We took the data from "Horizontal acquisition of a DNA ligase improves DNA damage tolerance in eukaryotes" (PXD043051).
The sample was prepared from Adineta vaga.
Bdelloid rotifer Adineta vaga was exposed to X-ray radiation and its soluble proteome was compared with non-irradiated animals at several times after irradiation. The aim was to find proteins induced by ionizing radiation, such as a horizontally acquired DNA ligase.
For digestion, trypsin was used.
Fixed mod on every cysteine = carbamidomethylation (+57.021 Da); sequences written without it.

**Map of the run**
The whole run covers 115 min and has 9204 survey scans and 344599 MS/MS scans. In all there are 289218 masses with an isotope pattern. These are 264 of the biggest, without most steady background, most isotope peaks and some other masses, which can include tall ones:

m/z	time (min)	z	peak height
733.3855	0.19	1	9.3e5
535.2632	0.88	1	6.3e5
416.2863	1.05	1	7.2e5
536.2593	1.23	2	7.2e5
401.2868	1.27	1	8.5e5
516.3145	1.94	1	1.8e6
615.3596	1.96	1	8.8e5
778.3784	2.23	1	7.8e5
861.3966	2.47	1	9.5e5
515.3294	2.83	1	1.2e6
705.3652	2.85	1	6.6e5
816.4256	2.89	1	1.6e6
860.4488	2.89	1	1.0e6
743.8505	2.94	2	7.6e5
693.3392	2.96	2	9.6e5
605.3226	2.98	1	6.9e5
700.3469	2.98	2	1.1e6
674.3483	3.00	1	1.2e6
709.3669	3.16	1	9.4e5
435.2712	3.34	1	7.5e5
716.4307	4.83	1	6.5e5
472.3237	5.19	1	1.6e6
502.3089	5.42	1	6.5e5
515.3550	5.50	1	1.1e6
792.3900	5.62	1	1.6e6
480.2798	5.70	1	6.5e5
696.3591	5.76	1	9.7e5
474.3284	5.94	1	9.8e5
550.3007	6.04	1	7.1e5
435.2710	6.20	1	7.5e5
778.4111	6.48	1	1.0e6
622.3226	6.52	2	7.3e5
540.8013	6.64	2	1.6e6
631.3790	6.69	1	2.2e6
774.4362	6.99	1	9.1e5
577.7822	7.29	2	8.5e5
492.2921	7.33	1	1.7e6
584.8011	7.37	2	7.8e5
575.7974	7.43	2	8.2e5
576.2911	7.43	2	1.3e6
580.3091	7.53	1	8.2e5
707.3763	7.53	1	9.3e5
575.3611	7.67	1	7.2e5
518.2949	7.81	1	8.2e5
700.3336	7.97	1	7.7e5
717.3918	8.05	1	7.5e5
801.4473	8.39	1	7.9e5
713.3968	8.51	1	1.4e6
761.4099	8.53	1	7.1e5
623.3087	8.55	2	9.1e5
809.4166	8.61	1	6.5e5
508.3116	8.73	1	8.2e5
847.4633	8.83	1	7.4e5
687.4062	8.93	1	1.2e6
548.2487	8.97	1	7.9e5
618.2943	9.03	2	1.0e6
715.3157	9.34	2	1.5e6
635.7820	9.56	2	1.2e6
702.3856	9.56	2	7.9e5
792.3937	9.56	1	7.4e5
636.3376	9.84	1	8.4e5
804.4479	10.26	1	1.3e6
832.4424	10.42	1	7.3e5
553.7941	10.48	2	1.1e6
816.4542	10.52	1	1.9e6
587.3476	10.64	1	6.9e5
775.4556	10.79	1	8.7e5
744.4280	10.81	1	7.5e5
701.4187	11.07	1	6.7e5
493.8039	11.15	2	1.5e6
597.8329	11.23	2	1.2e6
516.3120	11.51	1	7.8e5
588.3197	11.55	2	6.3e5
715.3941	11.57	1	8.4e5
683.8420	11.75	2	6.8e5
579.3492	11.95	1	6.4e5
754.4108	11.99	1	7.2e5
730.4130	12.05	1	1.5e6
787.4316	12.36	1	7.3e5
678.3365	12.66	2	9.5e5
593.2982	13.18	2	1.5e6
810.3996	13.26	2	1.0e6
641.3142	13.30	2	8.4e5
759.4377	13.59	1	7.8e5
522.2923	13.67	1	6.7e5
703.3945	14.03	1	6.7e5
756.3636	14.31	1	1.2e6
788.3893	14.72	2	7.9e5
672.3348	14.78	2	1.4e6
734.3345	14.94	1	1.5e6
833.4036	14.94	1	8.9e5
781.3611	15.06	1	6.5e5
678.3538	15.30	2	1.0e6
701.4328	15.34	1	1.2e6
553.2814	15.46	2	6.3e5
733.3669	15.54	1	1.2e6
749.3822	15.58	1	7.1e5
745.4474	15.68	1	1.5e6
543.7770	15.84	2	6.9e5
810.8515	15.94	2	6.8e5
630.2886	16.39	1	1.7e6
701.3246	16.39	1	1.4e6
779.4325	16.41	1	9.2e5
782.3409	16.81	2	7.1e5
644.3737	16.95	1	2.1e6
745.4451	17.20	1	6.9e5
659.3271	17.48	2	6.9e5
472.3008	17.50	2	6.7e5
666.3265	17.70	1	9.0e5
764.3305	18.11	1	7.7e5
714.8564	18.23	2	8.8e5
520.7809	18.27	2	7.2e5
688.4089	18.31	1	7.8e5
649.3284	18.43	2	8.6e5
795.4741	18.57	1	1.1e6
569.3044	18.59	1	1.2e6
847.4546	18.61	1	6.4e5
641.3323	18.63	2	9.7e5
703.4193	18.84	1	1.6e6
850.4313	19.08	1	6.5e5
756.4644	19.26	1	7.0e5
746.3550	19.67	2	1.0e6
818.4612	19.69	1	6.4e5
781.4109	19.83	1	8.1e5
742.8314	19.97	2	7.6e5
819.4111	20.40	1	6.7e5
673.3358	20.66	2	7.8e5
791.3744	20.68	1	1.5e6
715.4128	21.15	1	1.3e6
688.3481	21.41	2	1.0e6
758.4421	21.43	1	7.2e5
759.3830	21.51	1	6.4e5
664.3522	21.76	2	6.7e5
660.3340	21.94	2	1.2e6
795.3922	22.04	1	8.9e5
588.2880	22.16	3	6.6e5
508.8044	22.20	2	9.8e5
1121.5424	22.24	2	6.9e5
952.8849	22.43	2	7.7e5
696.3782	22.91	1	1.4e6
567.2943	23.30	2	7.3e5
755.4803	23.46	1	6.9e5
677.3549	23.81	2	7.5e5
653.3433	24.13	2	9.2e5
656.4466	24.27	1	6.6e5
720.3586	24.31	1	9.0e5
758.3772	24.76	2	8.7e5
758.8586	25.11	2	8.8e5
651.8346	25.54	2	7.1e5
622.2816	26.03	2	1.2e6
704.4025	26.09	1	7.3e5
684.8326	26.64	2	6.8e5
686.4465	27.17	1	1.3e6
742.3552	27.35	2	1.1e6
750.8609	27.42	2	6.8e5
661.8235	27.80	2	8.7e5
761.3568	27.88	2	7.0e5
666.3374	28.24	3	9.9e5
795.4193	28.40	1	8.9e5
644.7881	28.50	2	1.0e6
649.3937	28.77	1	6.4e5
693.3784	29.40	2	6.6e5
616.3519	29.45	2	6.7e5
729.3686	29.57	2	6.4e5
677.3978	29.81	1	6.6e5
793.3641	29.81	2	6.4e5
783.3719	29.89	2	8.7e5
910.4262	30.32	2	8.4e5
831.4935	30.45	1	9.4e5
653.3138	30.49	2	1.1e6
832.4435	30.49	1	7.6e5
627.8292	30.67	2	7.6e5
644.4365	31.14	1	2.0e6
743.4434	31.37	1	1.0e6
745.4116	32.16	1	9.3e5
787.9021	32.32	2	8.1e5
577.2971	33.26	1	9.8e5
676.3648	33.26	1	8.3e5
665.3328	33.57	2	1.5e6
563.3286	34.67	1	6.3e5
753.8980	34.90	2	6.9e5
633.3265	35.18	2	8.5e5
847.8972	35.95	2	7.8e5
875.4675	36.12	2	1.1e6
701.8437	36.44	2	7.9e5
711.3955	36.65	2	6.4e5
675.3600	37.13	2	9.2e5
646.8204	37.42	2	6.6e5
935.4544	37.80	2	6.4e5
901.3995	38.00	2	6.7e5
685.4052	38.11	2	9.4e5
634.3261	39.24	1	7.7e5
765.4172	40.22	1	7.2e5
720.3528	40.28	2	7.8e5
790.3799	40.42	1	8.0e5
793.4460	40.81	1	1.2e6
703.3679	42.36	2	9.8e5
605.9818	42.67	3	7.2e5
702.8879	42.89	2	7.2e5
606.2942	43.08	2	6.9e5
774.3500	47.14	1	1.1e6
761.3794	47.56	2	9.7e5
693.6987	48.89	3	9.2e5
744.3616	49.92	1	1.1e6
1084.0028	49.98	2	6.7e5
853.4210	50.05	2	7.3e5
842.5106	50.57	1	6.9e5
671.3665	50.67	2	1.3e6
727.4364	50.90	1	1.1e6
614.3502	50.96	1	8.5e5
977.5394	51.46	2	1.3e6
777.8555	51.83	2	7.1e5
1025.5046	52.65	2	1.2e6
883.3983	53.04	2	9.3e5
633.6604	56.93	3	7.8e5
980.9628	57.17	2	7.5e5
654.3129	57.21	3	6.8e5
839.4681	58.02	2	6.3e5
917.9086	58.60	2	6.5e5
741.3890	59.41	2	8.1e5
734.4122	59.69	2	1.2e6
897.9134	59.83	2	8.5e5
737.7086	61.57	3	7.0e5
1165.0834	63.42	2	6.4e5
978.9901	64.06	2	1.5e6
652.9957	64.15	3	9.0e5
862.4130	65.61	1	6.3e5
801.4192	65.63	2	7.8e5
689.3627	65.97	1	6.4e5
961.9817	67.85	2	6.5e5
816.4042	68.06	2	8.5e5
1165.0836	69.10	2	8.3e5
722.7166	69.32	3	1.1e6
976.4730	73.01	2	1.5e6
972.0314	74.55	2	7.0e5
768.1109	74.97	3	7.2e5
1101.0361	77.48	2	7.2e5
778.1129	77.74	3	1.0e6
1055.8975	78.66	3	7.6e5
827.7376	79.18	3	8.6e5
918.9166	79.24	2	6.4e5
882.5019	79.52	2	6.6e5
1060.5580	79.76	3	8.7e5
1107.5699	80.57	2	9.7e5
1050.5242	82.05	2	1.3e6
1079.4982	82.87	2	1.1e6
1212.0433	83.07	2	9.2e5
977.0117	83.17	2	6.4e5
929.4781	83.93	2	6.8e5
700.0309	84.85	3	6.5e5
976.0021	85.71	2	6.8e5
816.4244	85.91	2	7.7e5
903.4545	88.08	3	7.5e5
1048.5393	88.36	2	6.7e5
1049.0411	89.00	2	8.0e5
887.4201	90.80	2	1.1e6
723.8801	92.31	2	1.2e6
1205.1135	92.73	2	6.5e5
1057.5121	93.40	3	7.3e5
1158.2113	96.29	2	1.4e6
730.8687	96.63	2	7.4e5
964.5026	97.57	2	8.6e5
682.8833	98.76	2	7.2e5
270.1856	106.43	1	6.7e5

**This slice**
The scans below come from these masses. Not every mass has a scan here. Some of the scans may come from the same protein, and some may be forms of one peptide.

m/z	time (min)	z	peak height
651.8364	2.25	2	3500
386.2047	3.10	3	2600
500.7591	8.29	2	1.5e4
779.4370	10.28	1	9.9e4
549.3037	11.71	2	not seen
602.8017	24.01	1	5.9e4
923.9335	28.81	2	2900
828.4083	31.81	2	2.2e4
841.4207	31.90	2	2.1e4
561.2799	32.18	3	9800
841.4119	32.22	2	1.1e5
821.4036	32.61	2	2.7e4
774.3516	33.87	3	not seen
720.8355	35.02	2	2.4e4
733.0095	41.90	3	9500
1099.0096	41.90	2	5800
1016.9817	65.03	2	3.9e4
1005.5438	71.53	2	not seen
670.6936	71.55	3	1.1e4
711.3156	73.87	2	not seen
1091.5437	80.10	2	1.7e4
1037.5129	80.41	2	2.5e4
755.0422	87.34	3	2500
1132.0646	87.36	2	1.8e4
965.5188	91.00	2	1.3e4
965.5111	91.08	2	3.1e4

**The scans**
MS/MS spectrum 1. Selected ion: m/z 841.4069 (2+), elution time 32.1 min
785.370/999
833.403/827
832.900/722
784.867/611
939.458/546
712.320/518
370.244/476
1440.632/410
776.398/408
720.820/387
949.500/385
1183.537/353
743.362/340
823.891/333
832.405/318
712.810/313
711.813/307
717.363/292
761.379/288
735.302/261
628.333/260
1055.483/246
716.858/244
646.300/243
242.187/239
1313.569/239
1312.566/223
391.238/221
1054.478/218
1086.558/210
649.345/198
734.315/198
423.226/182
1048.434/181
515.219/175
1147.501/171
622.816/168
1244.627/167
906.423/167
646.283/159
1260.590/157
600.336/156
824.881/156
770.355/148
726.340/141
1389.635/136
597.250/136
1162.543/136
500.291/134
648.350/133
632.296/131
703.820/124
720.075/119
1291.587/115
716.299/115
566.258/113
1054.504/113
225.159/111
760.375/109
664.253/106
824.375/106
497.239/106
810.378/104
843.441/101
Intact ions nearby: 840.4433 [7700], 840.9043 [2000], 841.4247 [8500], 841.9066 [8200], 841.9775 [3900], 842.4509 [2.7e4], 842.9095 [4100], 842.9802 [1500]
Fragment ions: 785.370: y12^2 13C, 833.403: prec-17^2 13C, 832.900: prec-17^2, 784.867: y12^2, 939.458: y7, 712.320: y11-17^2, 370.244: b3, 1440.632: y11, 776.398: y6, 720.820: y11^2, 1183.537: y9, 743.362: b6, 832.405: prec-18^2, 711.813: y11-18^2, 628.333: b5, 1055.483: y8 13C, 646.300: b10^2, 242.187: b2, 1313.569: y10 13C, 1312.566: y10, 391.238: y3, 1054.478: y8, 906.423: b7, 600.336: a5, 726.340: b6-17, 1162.543: b9, 648.350: y5, 1291.587: b10, 225.159: b2-17
Suggested sequence: LKQEEDYQQELMK (prob. 99%)

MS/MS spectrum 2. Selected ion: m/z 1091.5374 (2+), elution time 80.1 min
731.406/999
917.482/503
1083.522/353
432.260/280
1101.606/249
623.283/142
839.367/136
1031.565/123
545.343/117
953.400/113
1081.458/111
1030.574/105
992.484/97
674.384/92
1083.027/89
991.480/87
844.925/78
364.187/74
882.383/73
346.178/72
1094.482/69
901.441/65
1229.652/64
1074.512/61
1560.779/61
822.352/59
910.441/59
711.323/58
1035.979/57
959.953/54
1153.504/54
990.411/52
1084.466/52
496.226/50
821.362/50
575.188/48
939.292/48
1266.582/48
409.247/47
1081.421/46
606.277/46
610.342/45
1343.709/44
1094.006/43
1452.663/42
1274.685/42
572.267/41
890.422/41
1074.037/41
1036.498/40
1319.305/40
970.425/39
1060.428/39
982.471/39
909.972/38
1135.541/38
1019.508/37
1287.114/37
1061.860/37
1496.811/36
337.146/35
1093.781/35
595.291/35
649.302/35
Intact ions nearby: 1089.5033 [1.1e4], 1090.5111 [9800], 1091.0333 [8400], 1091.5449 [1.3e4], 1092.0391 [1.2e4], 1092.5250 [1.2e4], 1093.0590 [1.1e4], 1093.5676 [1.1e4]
Fragment ions: 731.406: y7, 917.482: y8, 432.260: y4, 1101.606: y10, 545.343: y5, 1030.574: y9, 674.384: y6, 901.441: y16-17^2, 1229.652: y11, 1343.709: y12, 1060.428: b9-18
Suggested sequence: LSCMQSENQALWGEIGSLR with an M+3 precursor (prob. 85%)

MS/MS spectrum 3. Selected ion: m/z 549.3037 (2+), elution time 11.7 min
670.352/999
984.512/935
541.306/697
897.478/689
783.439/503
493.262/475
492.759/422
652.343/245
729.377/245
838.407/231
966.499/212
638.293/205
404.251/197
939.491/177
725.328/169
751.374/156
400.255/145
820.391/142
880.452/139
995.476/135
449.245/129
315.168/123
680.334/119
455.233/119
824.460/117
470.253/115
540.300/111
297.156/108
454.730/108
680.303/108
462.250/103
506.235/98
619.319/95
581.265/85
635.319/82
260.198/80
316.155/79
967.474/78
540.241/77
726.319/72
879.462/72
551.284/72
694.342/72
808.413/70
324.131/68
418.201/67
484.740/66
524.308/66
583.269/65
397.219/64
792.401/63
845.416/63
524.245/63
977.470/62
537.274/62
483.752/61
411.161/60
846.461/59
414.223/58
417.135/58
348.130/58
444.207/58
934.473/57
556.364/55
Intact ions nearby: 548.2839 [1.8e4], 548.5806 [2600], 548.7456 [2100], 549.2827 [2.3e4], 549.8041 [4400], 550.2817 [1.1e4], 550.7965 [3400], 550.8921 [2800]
Fragment ions: 670.352: y6, 984.512: y9, 541.306: y5, 897.478: y8, 783.439: y7, 493.262: y9^2 13C, 492.759: y9^2, 652.343: y6-18, 838.407: b8, 966.499: y9-18, 404.251: y4, 751.374: b7, 820.391: b8-18, 880.452: y8-17, 449.245: y8^2, 315.168: b3, 540.300: prec-18^2, 297.156: b3-18, 260.198: y2, 967.474: y9-17, 879.462: y8-18, 694.342: b6, 324.131: int EHG, 483.752: y9-18^2, 411.161: int EHGS, 444.207: int SNIE, 934.473: b9-17
Suggested sequence: ISNIEHGSLK (prob. 99%)

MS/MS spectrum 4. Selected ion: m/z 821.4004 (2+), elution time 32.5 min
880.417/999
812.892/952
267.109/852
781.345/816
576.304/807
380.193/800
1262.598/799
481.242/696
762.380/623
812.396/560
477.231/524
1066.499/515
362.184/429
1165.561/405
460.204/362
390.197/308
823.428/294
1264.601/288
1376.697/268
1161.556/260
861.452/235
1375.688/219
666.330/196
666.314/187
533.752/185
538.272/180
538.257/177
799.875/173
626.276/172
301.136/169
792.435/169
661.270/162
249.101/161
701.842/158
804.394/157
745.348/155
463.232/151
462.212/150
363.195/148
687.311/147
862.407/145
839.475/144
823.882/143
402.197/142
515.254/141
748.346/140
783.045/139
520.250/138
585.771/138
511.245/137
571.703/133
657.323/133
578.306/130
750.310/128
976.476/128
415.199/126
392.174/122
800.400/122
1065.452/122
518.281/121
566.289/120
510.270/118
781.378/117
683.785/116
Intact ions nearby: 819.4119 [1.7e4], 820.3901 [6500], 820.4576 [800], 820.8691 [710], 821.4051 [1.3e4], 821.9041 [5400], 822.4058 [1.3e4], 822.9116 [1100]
Fragment ions: 880.417: b8, 812.892: prec-17^2, 267.109: b2, 781.345: b7, 576.304: y5, 380.193: b3, 1262.598: y11, 481.242: b4, 762.380: y6, 812.396: prec-18^2, 477.231: y4, 1066.499: b9, 362.184: b3-18, 1165.561: b10, 460.204: y4-17, 390.197: y3, 1376.697: y12 13C, 1161.556: y10, 861.452: y7, 1375.688: y12, 533.752: b9^2, 538.257: b5, 249.101: b2-18, 745.348: y6-17, 463.232: b4-18, 862.407: b8-18, 748.346: b13^2, 520.250: b5-18, 976.476: y8, 510.270: a5
Suggested sequence: HEITGQDVWVSNEK (prob. 99%)

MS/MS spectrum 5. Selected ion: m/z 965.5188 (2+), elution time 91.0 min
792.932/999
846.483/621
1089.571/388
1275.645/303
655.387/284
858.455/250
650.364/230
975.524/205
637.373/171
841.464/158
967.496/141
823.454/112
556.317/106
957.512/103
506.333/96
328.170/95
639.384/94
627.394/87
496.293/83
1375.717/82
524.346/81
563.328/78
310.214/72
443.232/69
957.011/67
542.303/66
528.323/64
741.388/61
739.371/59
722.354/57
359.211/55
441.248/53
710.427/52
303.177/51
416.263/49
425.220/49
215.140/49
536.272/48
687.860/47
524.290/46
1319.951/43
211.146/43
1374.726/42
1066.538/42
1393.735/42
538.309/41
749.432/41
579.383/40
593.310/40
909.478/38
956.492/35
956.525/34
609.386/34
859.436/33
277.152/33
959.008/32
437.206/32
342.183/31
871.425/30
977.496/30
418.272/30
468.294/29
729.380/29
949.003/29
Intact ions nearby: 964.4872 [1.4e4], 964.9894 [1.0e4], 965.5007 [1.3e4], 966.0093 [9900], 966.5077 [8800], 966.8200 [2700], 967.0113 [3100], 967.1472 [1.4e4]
Fragment ions: 792.932: y13^2, 846.483: y7, 1089.571: y9, 1275.645: y10, 655.387: b6, 858.455: y14^2, 650.364: y5, 975.524: y8, 637.373: b6-18, 841.464: b7, 823.454: b7-18, 556.317: b5, 957.512: y8-18, 328.170: b3-18, 627.394: a6, 496.293: int PIVW, 563.328: y4, 310.214: int PIV, 443.232: b4, 957.011: prec-17^2, 528.323: a5, 303.177: y2, 416.263: y3, 425.220: b4-18, 215.140: b2, 687.860: y11^2, 211.146: int PI, 1374.726: y11, 1066.538: b9-18, 538.309: b5-18, 749.432: y6, 956.525: prec-18^2, 342.183: int MPI
Suggested sequence: ITMPIVWNEPVSFLQR (prob. 99%)

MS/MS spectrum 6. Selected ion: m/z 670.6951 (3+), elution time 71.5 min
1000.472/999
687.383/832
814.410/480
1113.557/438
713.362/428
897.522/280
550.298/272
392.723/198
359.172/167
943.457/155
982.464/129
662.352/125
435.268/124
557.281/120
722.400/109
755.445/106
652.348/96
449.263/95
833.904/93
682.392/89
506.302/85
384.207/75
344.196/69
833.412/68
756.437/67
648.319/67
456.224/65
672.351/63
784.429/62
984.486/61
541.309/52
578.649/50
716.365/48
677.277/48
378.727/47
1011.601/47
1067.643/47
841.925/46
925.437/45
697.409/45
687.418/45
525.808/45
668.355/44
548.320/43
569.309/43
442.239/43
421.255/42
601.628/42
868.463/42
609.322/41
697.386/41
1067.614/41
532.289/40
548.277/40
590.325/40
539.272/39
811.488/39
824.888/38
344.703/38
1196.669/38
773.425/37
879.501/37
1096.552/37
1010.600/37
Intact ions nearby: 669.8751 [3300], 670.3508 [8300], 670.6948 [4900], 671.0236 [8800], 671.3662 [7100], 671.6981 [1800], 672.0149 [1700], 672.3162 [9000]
Fragment ions: 1000.472: y8, 687.383: b6, 814.410: y6, 1113.557: y9, 713.362: y5, 897.522: b8, 550.298: y4, 392.723: b7^2, 359.172: int PFN, 943.457: y7, 982.464: y8-18, 662.352: y11^2, 557.281: y9^2, 449.263: b8^2, 682.392: int PFNPLL, 384.207: b7-17^2, 344.196: b6^2, 756.437: a7, 456.224: int PFNP, 784.429: b7, 925.437: y7-18, 525.808: b10-17^2, 569.309: int PFNPL, 421.255: y3, 1067.614: b10, 532.289: y4-18, 548.277: y9-18^2, 590.325: b11-17^2, 1196.669: b11, 879.501: b8-18, 1010.600: b9
Suggested sequence: LSKPFNPLLGETYEFVR (prob. 99%)

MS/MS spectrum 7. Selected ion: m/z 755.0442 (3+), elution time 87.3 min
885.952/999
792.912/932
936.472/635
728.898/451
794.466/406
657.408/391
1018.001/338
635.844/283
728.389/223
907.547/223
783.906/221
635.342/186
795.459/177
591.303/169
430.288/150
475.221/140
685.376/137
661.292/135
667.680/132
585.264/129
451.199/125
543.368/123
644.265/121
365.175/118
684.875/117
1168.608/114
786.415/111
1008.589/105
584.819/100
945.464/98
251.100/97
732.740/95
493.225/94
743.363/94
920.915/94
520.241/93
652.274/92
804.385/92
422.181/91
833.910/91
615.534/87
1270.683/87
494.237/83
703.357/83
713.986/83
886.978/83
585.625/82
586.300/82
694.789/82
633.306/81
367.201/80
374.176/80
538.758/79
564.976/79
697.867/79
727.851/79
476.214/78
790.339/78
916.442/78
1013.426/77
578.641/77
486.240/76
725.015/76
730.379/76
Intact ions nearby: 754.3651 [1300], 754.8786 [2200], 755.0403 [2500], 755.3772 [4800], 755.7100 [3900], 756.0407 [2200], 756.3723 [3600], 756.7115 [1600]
Fragment ions: 885.952: y15^2, 792.912: y14^2, 936.472: y16^2, 794.466: y7, 657.408: y6, 1018.001: y17^2, 635.844: y11^2 13C, 728.389: y13^2, 907.547: y8, 783.906: y14-18^2, 635.342: y11^2, 475.221: b4-18, 685.376: y12^2 13C, 661.292: b5-18, 451.199: int YTW, 543.368: y5, 684.875: y12^2, 1168.608: y10, 1008.589: y9, 584.819: y10^2, 493.225: b4, 374.176: b3-18, 476.214: int TCTI, 790.339: b6-18
Suggested sequence: EVYTWESVTCTIHNIVVGR (prob. 99%)

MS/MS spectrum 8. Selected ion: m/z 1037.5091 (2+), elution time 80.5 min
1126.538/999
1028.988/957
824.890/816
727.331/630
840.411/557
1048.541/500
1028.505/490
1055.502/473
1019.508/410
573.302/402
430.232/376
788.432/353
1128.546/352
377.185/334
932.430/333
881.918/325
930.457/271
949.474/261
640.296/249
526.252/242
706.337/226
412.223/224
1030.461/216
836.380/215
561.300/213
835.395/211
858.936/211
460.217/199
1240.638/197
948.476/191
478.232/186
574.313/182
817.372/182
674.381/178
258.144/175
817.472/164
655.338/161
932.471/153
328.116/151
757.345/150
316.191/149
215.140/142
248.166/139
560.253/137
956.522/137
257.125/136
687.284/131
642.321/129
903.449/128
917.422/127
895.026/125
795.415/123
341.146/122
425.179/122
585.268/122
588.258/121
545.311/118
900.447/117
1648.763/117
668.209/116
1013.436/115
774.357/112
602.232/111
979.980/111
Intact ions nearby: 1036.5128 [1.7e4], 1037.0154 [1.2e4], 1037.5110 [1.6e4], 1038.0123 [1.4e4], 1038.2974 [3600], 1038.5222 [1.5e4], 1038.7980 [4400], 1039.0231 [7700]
Fragment ions: 1126.538: y10, 1028.988: prec-17^2, 727.331: y6, 840.411: y7, 1028.505: prec-18^2, 1055.502: y9, 1019.508: b9, 573.302: b5-18, 377.185: b3, 930.457: b8-18, 640.296: y5, 526.252: y4, 706.337: b6, 835.395: b7, 460.217: b4-18, 948.476: b8, 478.232: b4, 817.372: b7-18, 258.144: y2-18, 316.191: int TTI, 215.140: int TI
Suggested sequence: FQTTIDEIASQLSNYSEK (prob. 99%)

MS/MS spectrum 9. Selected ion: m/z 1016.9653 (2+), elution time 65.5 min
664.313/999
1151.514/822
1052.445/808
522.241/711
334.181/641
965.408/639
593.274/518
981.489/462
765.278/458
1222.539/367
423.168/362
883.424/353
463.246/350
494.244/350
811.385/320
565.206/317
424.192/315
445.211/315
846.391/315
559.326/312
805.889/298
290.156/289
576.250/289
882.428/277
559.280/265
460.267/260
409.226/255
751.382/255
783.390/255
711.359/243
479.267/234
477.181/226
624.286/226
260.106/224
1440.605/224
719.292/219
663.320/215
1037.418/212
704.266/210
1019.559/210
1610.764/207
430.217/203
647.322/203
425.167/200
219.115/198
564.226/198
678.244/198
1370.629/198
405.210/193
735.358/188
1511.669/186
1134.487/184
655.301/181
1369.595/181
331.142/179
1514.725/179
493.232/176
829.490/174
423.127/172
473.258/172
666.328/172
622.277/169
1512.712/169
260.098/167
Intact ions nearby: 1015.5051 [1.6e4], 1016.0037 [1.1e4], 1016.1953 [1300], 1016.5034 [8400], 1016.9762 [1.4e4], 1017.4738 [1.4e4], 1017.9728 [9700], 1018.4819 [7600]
Fragment ions: 664.313: b6, 1151.514: y10, 1052.445: y9, 522.241: b4, 965.408: y8, 593.274: b5, 981.489: b9, 1222.539: y11, 423.168: b3, 494.244: a4, 811.385: b7, 805.889: y15^2, 576.250: y10^2, 882.428: b8, 783.390: a7, 260.106: b2, 1610.764: y15, 219.115: int AF, 564.226: y4, 1511.669: y14, 1134.487: y10-17, 1369.595: y12
Suggested sequence: MQYVAAFAVSSISNNCDR (prob. 99%)

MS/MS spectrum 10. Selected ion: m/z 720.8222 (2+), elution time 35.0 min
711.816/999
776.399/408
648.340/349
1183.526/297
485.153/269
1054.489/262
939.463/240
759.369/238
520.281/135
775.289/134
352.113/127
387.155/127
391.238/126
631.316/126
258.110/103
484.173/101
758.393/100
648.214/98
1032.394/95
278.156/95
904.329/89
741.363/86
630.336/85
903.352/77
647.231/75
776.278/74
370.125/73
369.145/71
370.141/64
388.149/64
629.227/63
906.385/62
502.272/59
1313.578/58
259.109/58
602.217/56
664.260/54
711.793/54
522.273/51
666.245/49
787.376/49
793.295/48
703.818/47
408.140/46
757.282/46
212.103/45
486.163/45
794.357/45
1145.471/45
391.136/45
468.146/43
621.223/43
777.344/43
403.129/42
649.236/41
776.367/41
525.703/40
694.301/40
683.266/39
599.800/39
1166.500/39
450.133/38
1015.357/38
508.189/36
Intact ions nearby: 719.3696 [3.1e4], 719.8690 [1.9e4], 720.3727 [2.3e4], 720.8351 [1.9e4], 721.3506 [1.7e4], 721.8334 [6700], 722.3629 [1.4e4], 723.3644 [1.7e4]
Against scan 1, the neutral mass is about 241.17 Da lighter. The peaks in common include that scan's y3, y5, y6, y7, y8 and y9. Shifted by that mass: that scan's b5 to 387.155 (b3 here).
Fragment ions: 711.816: prec-18^2, 776.399: y6, 648.340: y5, 1183.526: y9, 485.153: b4-17, 1054.489: y8, 939.463: y7, 759.369: y6-17, 520.281: y4, 775.289: b6-18, 387.155: b3, 391.238: y3, 631.316: y5-17, 258.110: b2, 484.173: b4-18, 758.393: y6-18, 648.214: b5-17, 1032.394: b8-18, 278.156: y2, 904.329: b7-17, 630.336: y5-18, 903.352: b7-18, 647.231: b5-18, 776.278: b6-17, 370.125: b3-17, 369.145: b3-18, 502.272: y4-18, 793.295: b6, 408.140: int EDY, 1145.471: b9-18, 1166.500: y9-17
Suggested sequence: QEEDYQQELMK (prob. 99%)

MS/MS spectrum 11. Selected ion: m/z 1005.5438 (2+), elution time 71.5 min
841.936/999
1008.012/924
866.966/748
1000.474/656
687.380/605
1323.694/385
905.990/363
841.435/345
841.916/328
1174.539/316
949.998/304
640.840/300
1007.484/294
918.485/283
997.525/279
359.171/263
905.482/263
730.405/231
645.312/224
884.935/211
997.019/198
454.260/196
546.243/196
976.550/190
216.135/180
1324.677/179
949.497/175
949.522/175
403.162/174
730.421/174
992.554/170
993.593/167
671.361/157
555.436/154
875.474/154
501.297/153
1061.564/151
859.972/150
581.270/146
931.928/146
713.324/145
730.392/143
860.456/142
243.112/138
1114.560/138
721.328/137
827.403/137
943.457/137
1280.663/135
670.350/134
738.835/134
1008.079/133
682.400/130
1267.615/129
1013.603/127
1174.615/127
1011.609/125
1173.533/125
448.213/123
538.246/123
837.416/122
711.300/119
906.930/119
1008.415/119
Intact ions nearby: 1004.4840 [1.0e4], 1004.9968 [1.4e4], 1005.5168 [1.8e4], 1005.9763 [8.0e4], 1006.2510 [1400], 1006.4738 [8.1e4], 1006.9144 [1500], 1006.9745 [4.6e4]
The same neutral mass as scan 6, in a different charge state and at about the same time. Shared peaks include that scan's b6, y7 and y8.
Fragment ions: 1000.474: y8, 687.380: b6, 1323.694: y11, 905.990: y15^2 13C, 841.435: y14^2, 918.485: b16^2, 997.525: prec-17^2 13C, 359.171: int PFN, 905.482: y15^2, 997.019: prec-17^2, 943.457: y7, 670.350: b6-17
Suggested sequence: LSKPFNPLLGETYEFVR (prob. 90%)

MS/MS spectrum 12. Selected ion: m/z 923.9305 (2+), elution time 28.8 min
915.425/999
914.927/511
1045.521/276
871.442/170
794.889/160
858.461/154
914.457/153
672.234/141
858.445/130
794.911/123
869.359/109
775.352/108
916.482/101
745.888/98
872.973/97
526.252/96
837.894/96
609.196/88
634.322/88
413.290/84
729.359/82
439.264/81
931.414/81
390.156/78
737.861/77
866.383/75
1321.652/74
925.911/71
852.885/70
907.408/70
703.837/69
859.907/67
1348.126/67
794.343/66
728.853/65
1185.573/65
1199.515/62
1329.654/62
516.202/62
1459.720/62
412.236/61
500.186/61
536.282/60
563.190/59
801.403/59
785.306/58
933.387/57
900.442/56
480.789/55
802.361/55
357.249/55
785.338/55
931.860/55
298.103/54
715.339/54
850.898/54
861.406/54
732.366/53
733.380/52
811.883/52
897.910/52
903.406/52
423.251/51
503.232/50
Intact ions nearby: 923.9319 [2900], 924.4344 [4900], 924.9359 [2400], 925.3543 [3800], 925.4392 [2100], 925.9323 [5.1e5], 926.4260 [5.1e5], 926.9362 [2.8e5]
Fragment ions: none
Suggested sequence: no reliable match

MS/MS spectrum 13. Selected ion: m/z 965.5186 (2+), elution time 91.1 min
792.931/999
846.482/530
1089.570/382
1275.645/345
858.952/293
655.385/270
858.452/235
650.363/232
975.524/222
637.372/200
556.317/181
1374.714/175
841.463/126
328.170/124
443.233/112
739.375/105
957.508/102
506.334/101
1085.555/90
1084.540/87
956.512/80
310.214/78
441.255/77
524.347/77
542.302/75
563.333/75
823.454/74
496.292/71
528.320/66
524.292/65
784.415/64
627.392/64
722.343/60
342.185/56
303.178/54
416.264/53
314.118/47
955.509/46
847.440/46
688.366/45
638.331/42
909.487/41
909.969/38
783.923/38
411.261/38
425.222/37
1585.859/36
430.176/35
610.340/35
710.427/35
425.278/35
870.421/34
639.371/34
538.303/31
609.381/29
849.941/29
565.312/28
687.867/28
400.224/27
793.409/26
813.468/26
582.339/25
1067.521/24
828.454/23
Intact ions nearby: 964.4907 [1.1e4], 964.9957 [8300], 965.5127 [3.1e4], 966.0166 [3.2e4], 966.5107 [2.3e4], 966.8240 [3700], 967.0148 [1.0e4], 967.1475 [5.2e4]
Same precursor as scan 5 and at about the same time. Shared peaks include that scan's y7, y8, y9, y10, y11, y11^2, y13^2 and y14^2.
Fragment ions: 792.931: y13^2, 846.482: y7, 1089.570: y9, 1275.645: y10, 858.952: y14^2 13C, 655.385: b6, 858.452: y14^2, 650.363: y5, 975.524: y8, 637.372: b6-18, 556.317: b5, 1374.714: y11, 841.463: b7, 328.170: b3-18, 443.233: b4, 739.375: int PIVWNE, 957.508: y8-18, 1084.540: b9, 956.512: prec-18^2, 310.214: int PIV, 441.255: int MPIV, 563.333: y4, 823.454: b7-18, 496.292: int PIVW, 528.320: a5, 784.415: y13-17^2, 627.392: a6, 342.185: int MPI, 303.178: y2, 416.264: y3, 955.509: b8, 688.366: y11^2 13C, 638.331: y10^2, 783.923: y13-18^2, 425.222: b4-18, 610.340: int PIVWN, 538.303: b5-18, 849.941: y14-17^2, 687.867: y11^2, 813.468: a7, 1067.521: b9-17
Suggested sequence: ITMPIVWNEPVSFLQR (prob. 99%)

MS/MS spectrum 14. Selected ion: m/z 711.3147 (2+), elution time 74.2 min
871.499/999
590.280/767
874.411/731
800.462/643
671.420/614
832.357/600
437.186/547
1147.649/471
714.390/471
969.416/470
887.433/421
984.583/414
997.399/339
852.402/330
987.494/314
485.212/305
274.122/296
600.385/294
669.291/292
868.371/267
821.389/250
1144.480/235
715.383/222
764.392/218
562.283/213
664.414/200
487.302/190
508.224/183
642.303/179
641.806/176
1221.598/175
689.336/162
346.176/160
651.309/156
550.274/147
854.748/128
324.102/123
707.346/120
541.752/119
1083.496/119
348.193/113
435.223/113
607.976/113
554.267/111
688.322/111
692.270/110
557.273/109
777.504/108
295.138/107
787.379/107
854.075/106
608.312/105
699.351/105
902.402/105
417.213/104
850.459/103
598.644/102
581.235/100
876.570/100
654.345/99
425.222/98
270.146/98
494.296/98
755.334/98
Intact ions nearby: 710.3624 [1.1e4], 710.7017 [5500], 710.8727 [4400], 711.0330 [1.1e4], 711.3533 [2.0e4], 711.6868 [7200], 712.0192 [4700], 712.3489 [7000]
Fragment ions: none
Suggested sequence: unassigned
Some peaks fit a peptide that may have been co-isolated: LCYLAEALQIAR (2+), giving 274.122: b2, 437.186: b3, 487.302: y4, 550.274: b4, 600.385: y5, 671.420: y6, 800.462: y7, 821.389: b7, 871.499: y8, 984.583: y9, 1147.649: y10

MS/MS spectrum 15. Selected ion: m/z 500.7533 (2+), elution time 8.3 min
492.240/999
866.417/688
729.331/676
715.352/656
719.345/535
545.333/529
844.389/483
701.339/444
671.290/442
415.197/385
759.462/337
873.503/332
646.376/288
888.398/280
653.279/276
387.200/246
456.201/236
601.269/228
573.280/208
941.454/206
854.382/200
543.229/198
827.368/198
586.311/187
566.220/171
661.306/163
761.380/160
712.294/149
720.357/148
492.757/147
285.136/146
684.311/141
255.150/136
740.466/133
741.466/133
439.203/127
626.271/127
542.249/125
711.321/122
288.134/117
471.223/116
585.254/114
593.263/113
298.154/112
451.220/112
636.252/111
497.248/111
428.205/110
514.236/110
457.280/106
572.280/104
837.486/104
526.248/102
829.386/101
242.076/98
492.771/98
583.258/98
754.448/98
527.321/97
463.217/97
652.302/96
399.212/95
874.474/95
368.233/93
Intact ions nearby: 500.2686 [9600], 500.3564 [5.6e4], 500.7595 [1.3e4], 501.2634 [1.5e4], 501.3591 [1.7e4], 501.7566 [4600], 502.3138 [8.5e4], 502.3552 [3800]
Fragment ions: 492.240: prec-17^2, 729.331: b5, 715.352: y5, 844.389: y6, 701.339: a5, 415.197: b3, 387.200: a3, 601.269: b4, 573.280: a4, 827.368: y6-17, 586.311: y4, 712.294: b5-17, 255.150: y2-17, 711.321: b5-18, 583.258: b4-18
Suggested sequence: REEWQPR (prob. 85%)

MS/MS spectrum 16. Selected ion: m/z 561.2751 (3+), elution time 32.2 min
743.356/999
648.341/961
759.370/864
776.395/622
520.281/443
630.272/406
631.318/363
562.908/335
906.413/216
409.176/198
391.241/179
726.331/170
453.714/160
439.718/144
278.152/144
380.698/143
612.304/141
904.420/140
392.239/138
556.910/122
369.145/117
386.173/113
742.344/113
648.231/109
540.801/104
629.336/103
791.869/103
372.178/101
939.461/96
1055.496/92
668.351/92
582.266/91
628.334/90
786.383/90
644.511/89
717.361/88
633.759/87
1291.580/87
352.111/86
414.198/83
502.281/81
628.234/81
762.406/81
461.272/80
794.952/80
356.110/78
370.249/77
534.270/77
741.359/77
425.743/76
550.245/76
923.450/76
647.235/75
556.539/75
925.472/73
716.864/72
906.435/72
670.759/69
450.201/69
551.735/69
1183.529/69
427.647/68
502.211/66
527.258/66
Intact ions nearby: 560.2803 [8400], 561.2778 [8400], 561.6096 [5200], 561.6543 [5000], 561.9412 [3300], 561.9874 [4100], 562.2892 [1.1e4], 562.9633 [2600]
The same neutral mass as scan 1, at another charge and at about the same time. Recurring here: that scan's b6, b7, b10, y3, y5, y6, y7 and y9.
Fragment ions: 743.356: b6, 648.341: y5, 759.370: y6-17, 776.395: y6, 520.281: y4, 631.318: y5-17, 906.413: b7, 391.241: y3, 726.331: b6-17, 453.714: b7^2, 278.152: y2, 372.178: b6^2, 939.461: y7, 628.334: b5, 1291.580: b10, 370.249: b3, 1183.529: y9
Suggested sequence: LKQEEDYQQELMK (prob. 99%)

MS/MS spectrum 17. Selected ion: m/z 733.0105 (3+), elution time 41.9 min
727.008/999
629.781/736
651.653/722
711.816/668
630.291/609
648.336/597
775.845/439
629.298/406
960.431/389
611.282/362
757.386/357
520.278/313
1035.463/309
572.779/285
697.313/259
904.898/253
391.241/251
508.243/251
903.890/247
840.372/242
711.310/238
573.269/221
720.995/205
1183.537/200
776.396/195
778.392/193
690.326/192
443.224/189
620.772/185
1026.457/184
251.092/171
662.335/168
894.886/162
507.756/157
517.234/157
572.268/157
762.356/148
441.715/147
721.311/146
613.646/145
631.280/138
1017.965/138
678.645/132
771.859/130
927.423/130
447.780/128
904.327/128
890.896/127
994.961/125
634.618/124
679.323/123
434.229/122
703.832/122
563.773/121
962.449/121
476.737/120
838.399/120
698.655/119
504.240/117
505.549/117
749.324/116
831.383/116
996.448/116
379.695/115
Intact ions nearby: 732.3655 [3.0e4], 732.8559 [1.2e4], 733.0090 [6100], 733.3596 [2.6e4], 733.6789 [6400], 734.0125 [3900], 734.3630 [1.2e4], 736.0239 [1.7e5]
Compared with scan 16, the neutral mass is about 515.21 Da heavier. Recurring here: scan 16's y3, y4, y5, y6 and y9. Shifted by that mass, divided by the ion's charge: scan 16's b6^2 to 629.781 (b10^2 here), b7^2 to 711.310 (b11^2 here).
Fragment ions: 727.008: prec-18^3, 629.781: b10^2, 651.653: y15^3, 711.816: y11-18^2, 648.336: y5, 960.431: b15^2, 611.282: b5-18, 757.386: b6, 520.278: y4, 391.241: y3, 903.890: b14^2, 711.310: b11^2, 1183.537: y9, 776.396: y6, 443.224: b7^2, 620.772: b10-18^2, 894.886: b14-18^2, 572.268: b9^2, 379.695: y6-18^2
Suggested sequence: EDDRLKQEEDYQQELMK (prob. 99%)

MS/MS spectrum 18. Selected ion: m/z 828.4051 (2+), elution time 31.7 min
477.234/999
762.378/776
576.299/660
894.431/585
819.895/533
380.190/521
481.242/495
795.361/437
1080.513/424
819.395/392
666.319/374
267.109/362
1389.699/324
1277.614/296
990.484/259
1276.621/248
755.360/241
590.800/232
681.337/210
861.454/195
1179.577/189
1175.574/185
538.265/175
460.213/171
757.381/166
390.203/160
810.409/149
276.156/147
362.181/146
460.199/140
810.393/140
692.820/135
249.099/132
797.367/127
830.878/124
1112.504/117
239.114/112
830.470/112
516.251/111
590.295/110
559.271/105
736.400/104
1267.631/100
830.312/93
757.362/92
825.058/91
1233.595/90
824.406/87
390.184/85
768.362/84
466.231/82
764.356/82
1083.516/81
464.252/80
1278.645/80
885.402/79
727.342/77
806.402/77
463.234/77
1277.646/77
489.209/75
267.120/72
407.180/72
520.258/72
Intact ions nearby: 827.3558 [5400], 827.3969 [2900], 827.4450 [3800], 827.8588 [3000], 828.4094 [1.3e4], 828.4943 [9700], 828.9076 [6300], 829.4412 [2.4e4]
Fragment ions: 477.234: y4, 762.378: y6, 576.299: y5, 894.431: b8, 819.895: prec-17^2, 380.190: b3, 481.242: b4, 795.361: b7, 1080.513: b9, 819.395: prec-18^2, 666.319: b6, 267.109: b2, 1389.699: y12, 1277.614: y11 13C, 990.484: y8, 1276.621: y11, 755.360: b13^2, 861.454: y7, 1179.577: b10, 1175.574: y10, 538.265: b5, 390.203: y3, 276.156: y2, 362.181: b3-18, 460.199: y4-17, 249.099: b2-18, 239.114: a2, 590.295: b10^2, 559.271: y5-17, 463.234: b4-18, 520.258: b5-18
Suggested sequence: HEITGQEVWVSNEK (prob. 99%)

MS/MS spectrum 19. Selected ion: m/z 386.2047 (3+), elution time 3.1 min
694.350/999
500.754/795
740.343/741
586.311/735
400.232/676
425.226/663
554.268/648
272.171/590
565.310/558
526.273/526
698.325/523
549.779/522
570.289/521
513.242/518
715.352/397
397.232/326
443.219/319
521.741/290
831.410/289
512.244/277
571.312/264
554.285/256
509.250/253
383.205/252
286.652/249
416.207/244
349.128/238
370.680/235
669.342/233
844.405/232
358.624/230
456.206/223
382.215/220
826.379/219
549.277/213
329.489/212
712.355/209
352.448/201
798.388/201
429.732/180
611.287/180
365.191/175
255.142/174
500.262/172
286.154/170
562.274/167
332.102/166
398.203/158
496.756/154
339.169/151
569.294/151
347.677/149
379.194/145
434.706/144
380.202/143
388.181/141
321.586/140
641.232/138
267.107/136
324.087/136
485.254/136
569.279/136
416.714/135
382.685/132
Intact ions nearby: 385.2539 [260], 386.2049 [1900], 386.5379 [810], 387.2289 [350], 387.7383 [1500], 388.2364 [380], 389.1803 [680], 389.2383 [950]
Relative to scan 15, the neutral mass is about 156.10 Da heavier. Recurring here: scan 15's y4, y5 and y6.
Fragment ions: 500.754: y7^2, 740.343: b5-17, 586.311: y4, 400.232: y3, 425.226: b3-17, 554.268: b4-17, 272.171: y2, 698.325: y5-17, 715.352: y5, 443.219: b6^2, 383.205: y3-17, 370.680: b5-17^2, 844.405: y6, 826.379: y6-18, 255.142: y2-17, 286.154: b4^2, 379.194: b5^2, 434.706: b6-17^2, 380.202: prec-18^3, 569.279: y4-17
Suggested sequence: RREEWQPR (prob. 99%)

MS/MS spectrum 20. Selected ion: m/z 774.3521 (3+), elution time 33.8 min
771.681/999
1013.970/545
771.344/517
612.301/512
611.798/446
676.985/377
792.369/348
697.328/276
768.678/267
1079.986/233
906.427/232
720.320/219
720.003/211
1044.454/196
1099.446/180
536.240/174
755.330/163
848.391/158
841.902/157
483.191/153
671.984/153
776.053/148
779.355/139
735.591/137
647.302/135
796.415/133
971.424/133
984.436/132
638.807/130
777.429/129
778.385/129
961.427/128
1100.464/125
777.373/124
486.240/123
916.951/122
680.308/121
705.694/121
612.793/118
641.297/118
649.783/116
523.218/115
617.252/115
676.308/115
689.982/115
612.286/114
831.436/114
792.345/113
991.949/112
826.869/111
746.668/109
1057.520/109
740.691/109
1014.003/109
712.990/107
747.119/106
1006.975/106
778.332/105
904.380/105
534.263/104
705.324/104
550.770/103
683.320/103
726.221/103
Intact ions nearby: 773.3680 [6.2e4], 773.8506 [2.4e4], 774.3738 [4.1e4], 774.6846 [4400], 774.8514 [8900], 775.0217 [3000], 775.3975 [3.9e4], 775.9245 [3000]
Fragment ions: 1013.970: y18^2, 771.344: y6, 612.301: y11^2 13C, 611.798: y11^2, 792.369: y14^2, 768.678: prec-17^3, 1044.454: b18^2, 841.902: y15^2, 647.302: y17^3, 971.424: b17-17^2, 523.218: y4
Suggested sequence: YMSEQVSHHPPVSAFTCESK (prob. 70%)

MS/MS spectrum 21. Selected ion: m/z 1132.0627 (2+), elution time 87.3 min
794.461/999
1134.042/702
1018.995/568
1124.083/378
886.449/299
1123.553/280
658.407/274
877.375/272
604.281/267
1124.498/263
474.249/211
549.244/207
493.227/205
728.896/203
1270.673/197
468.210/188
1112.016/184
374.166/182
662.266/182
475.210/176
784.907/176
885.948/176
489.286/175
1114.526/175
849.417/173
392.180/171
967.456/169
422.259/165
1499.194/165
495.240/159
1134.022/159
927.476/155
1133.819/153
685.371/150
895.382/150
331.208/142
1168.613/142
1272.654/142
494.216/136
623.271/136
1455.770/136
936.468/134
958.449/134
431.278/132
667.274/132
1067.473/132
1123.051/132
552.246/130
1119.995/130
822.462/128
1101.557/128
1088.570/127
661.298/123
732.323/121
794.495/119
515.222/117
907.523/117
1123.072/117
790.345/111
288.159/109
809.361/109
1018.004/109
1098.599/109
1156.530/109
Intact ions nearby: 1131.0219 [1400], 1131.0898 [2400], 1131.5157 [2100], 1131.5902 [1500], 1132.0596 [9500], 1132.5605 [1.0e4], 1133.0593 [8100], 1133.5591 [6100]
Same neutral mass as scan 7, in a different charge state and at about the same time. Shared peaks include scan 7's b4, y7, y10, y15^2, y16^2 and y17^2.
Fragment ions: 794.461: y7, 886.449: y15^2 13C, 1123.553: prec-17^2, 877.375: b7-18, 493.227: b4, 374.166: b3-18, 885.948: y15^2, 392.180: b3, 895.382: b7, 331.208: y3, 1168.613: y10, 1455.770: y13, 936.468: y16^2, 958.449: b16-17^2, 1123.051: prec-18^2, 661.298: b5-18, 790.345: b6-18, 1018.004: y17^2
Suggested sequence: EVYTWESVTCTIHNIVVGR (prob. 90%)

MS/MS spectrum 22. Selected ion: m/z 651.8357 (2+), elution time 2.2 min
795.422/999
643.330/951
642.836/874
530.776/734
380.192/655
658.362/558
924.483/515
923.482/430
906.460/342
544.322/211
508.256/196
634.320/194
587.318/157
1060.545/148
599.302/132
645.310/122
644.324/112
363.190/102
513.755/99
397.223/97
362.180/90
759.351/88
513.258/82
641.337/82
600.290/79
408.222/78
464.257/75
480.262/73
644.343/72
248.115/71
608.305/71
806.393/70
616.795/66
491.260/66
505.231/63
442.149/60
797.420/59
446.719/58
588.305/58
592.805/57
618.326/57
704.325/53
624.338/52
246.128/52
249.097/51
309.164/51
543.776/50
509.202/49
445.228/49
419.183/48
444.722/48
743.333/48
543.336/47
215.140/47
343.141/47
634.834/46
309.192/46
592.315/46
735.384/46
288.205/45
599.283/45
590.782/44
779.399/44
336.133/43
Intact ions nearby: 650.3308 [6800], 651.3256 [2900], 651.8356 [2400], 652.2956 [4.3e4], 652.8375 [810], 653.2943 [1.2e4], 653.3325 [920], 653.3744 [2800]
Fragment ions: 795.422: y6, 643.330: prec-17^2, 642.836: prec-18^2, 530.776: y8^2, 380.192: b3, 658.362: y5, 923.482: y7, 906.460: y7-17, 544.322: y4, 508.256: b4, 587.318: y9^2, 1060.545: y8, 645.310: b5, 362.180: b3-18, 759.351: b6, 641.337: y5-17, 215.140: a2, 288.205: y2
Suggested sequence: ELHQHNQQIR (prob. 99%)

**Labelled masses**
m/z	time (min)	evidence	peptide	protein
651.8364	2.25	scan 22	ELHQHNQQIR	Uncharacterized protein (A0A813V627)
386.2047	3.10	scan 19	RREEWQPR	Oxysterol-binding protein (A0A814HL80)
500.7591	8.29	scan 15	REEWQPR	Oxysterol-binding protein (A0A814HL80)
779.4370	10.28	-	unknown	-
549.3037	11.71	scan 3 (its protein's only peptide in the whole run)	ISNIEHGSLK	HSF-type DNA-binding domain-containing protein (A0A813RFK9) (rests on one peptide)
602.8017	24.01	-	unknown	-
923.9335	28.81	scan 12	unknown	-
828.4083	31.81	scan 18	HEITGQEVWVSNEK	a variant or close relative of Oxysterol-binding protein (A0A814HL80)
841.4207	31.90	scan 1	LKQEEDYQQELMK	Tumor protein D54 (A0A813U2Y2)
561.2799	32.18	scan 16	LKQEEDYQQELMK	Tumor protein D54 (A0A813U2Y2)
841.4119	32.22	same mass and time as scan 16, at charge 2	LKQEEDYQQELMK	Tumor protein D54 (A0A813U2Y2)
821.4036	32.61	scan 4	HEITGQDVWVSNEK	Oxysterol-binding protein (A0A814HL80)
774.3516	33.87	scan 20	YMSEQVSHHPPVSAFTCESK (uncertain)	Oxysterol-binding protein (A0A814HL80), if the peptide is right
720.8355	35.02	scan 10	QEEDYQQELMK	Tumor protein D54 (A0A813U2Y2)
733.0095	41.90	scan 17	EDDRLKQEEDYQQELMK	Tumor protein D54 (A0A813U2Y2)
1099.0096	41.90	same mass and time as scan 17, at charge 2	EDDRLKQEEDYQQELMK	Tumor protein D54 (A0A813U2Y2)
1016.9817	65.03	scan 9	MQYVAAFAVSSISNNCDR	Oxysterol-binding protein (A0A814HL80)
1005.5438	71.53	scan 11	LSKPFNPLLGETYEFVR	Oxysterol-binding protein (A0A814HL80)
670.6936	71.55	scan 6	LSKPFNPLLGETYEFVR	Oxysterol-binding protein (A0A814HL80)
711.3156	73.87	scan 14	unknown	-
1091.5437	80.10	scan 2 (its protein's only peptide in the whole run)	LSCMQSENQALWGEIGSLR with an M+3 precursor	HSF-type DNA-binding domain-containing protein (A0A813RFK9) (rests on one peptide)
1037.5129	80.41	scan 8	FQTTIDEIASQLSNYSEK	Uncharacterized protein (A0A813V627)
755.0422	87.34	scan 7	EVYTWESVTCTIHNIVVGR	a variant or close relative of Oxysterol-binding protein (A0A814HL80)
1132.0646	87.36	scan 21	EVYTWESVTCTIHNIVVGR	a variant or close relative of Oxysterol-binding protein (A0A814HL80)
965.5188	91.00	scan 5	ITMPIVWNEPVSFLQR	Oxysterol-binding protein (A0A814HL80)
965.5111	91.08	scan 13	ITMPIVWNEPVSFLQR	Oxysterol-binding protein (A0A814HL80)

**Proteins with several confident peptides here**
- Scans 1, 10, 16 and 17: 3 peptides of Tumor protein D54 (BJG266_LOCUS38108, A0A813U2Y2, Adineta steineri). These scans cover residues 35-51 of its 204 residues.
- Scans 2 and 3: 2 peptides of HSF-type DNA-binding domain-containing protein (EDS130_LOCUS3972, A0A813RFK9, Adineta ricciae). These scans cover residues 106-115 and 198-216 of its 611 residues.
- Scans 4, 5, 6, 7, 9, 11, 13, 15, 18, 19 and 21: 8 peptides of Oxysterol-binding protein (EDS130_LOCUS15421, A0A814HL80, Adineta ricciae) or of its close relatives. Scan 20 may belong here too.
- Scans 8 and 22: 2 peptides of Uncharacterized protein (EDS130_LOCUS28486, A0A813V627, Adineta ricciae). These scans cover residues 158-167 and 188-205 of its 442 residues.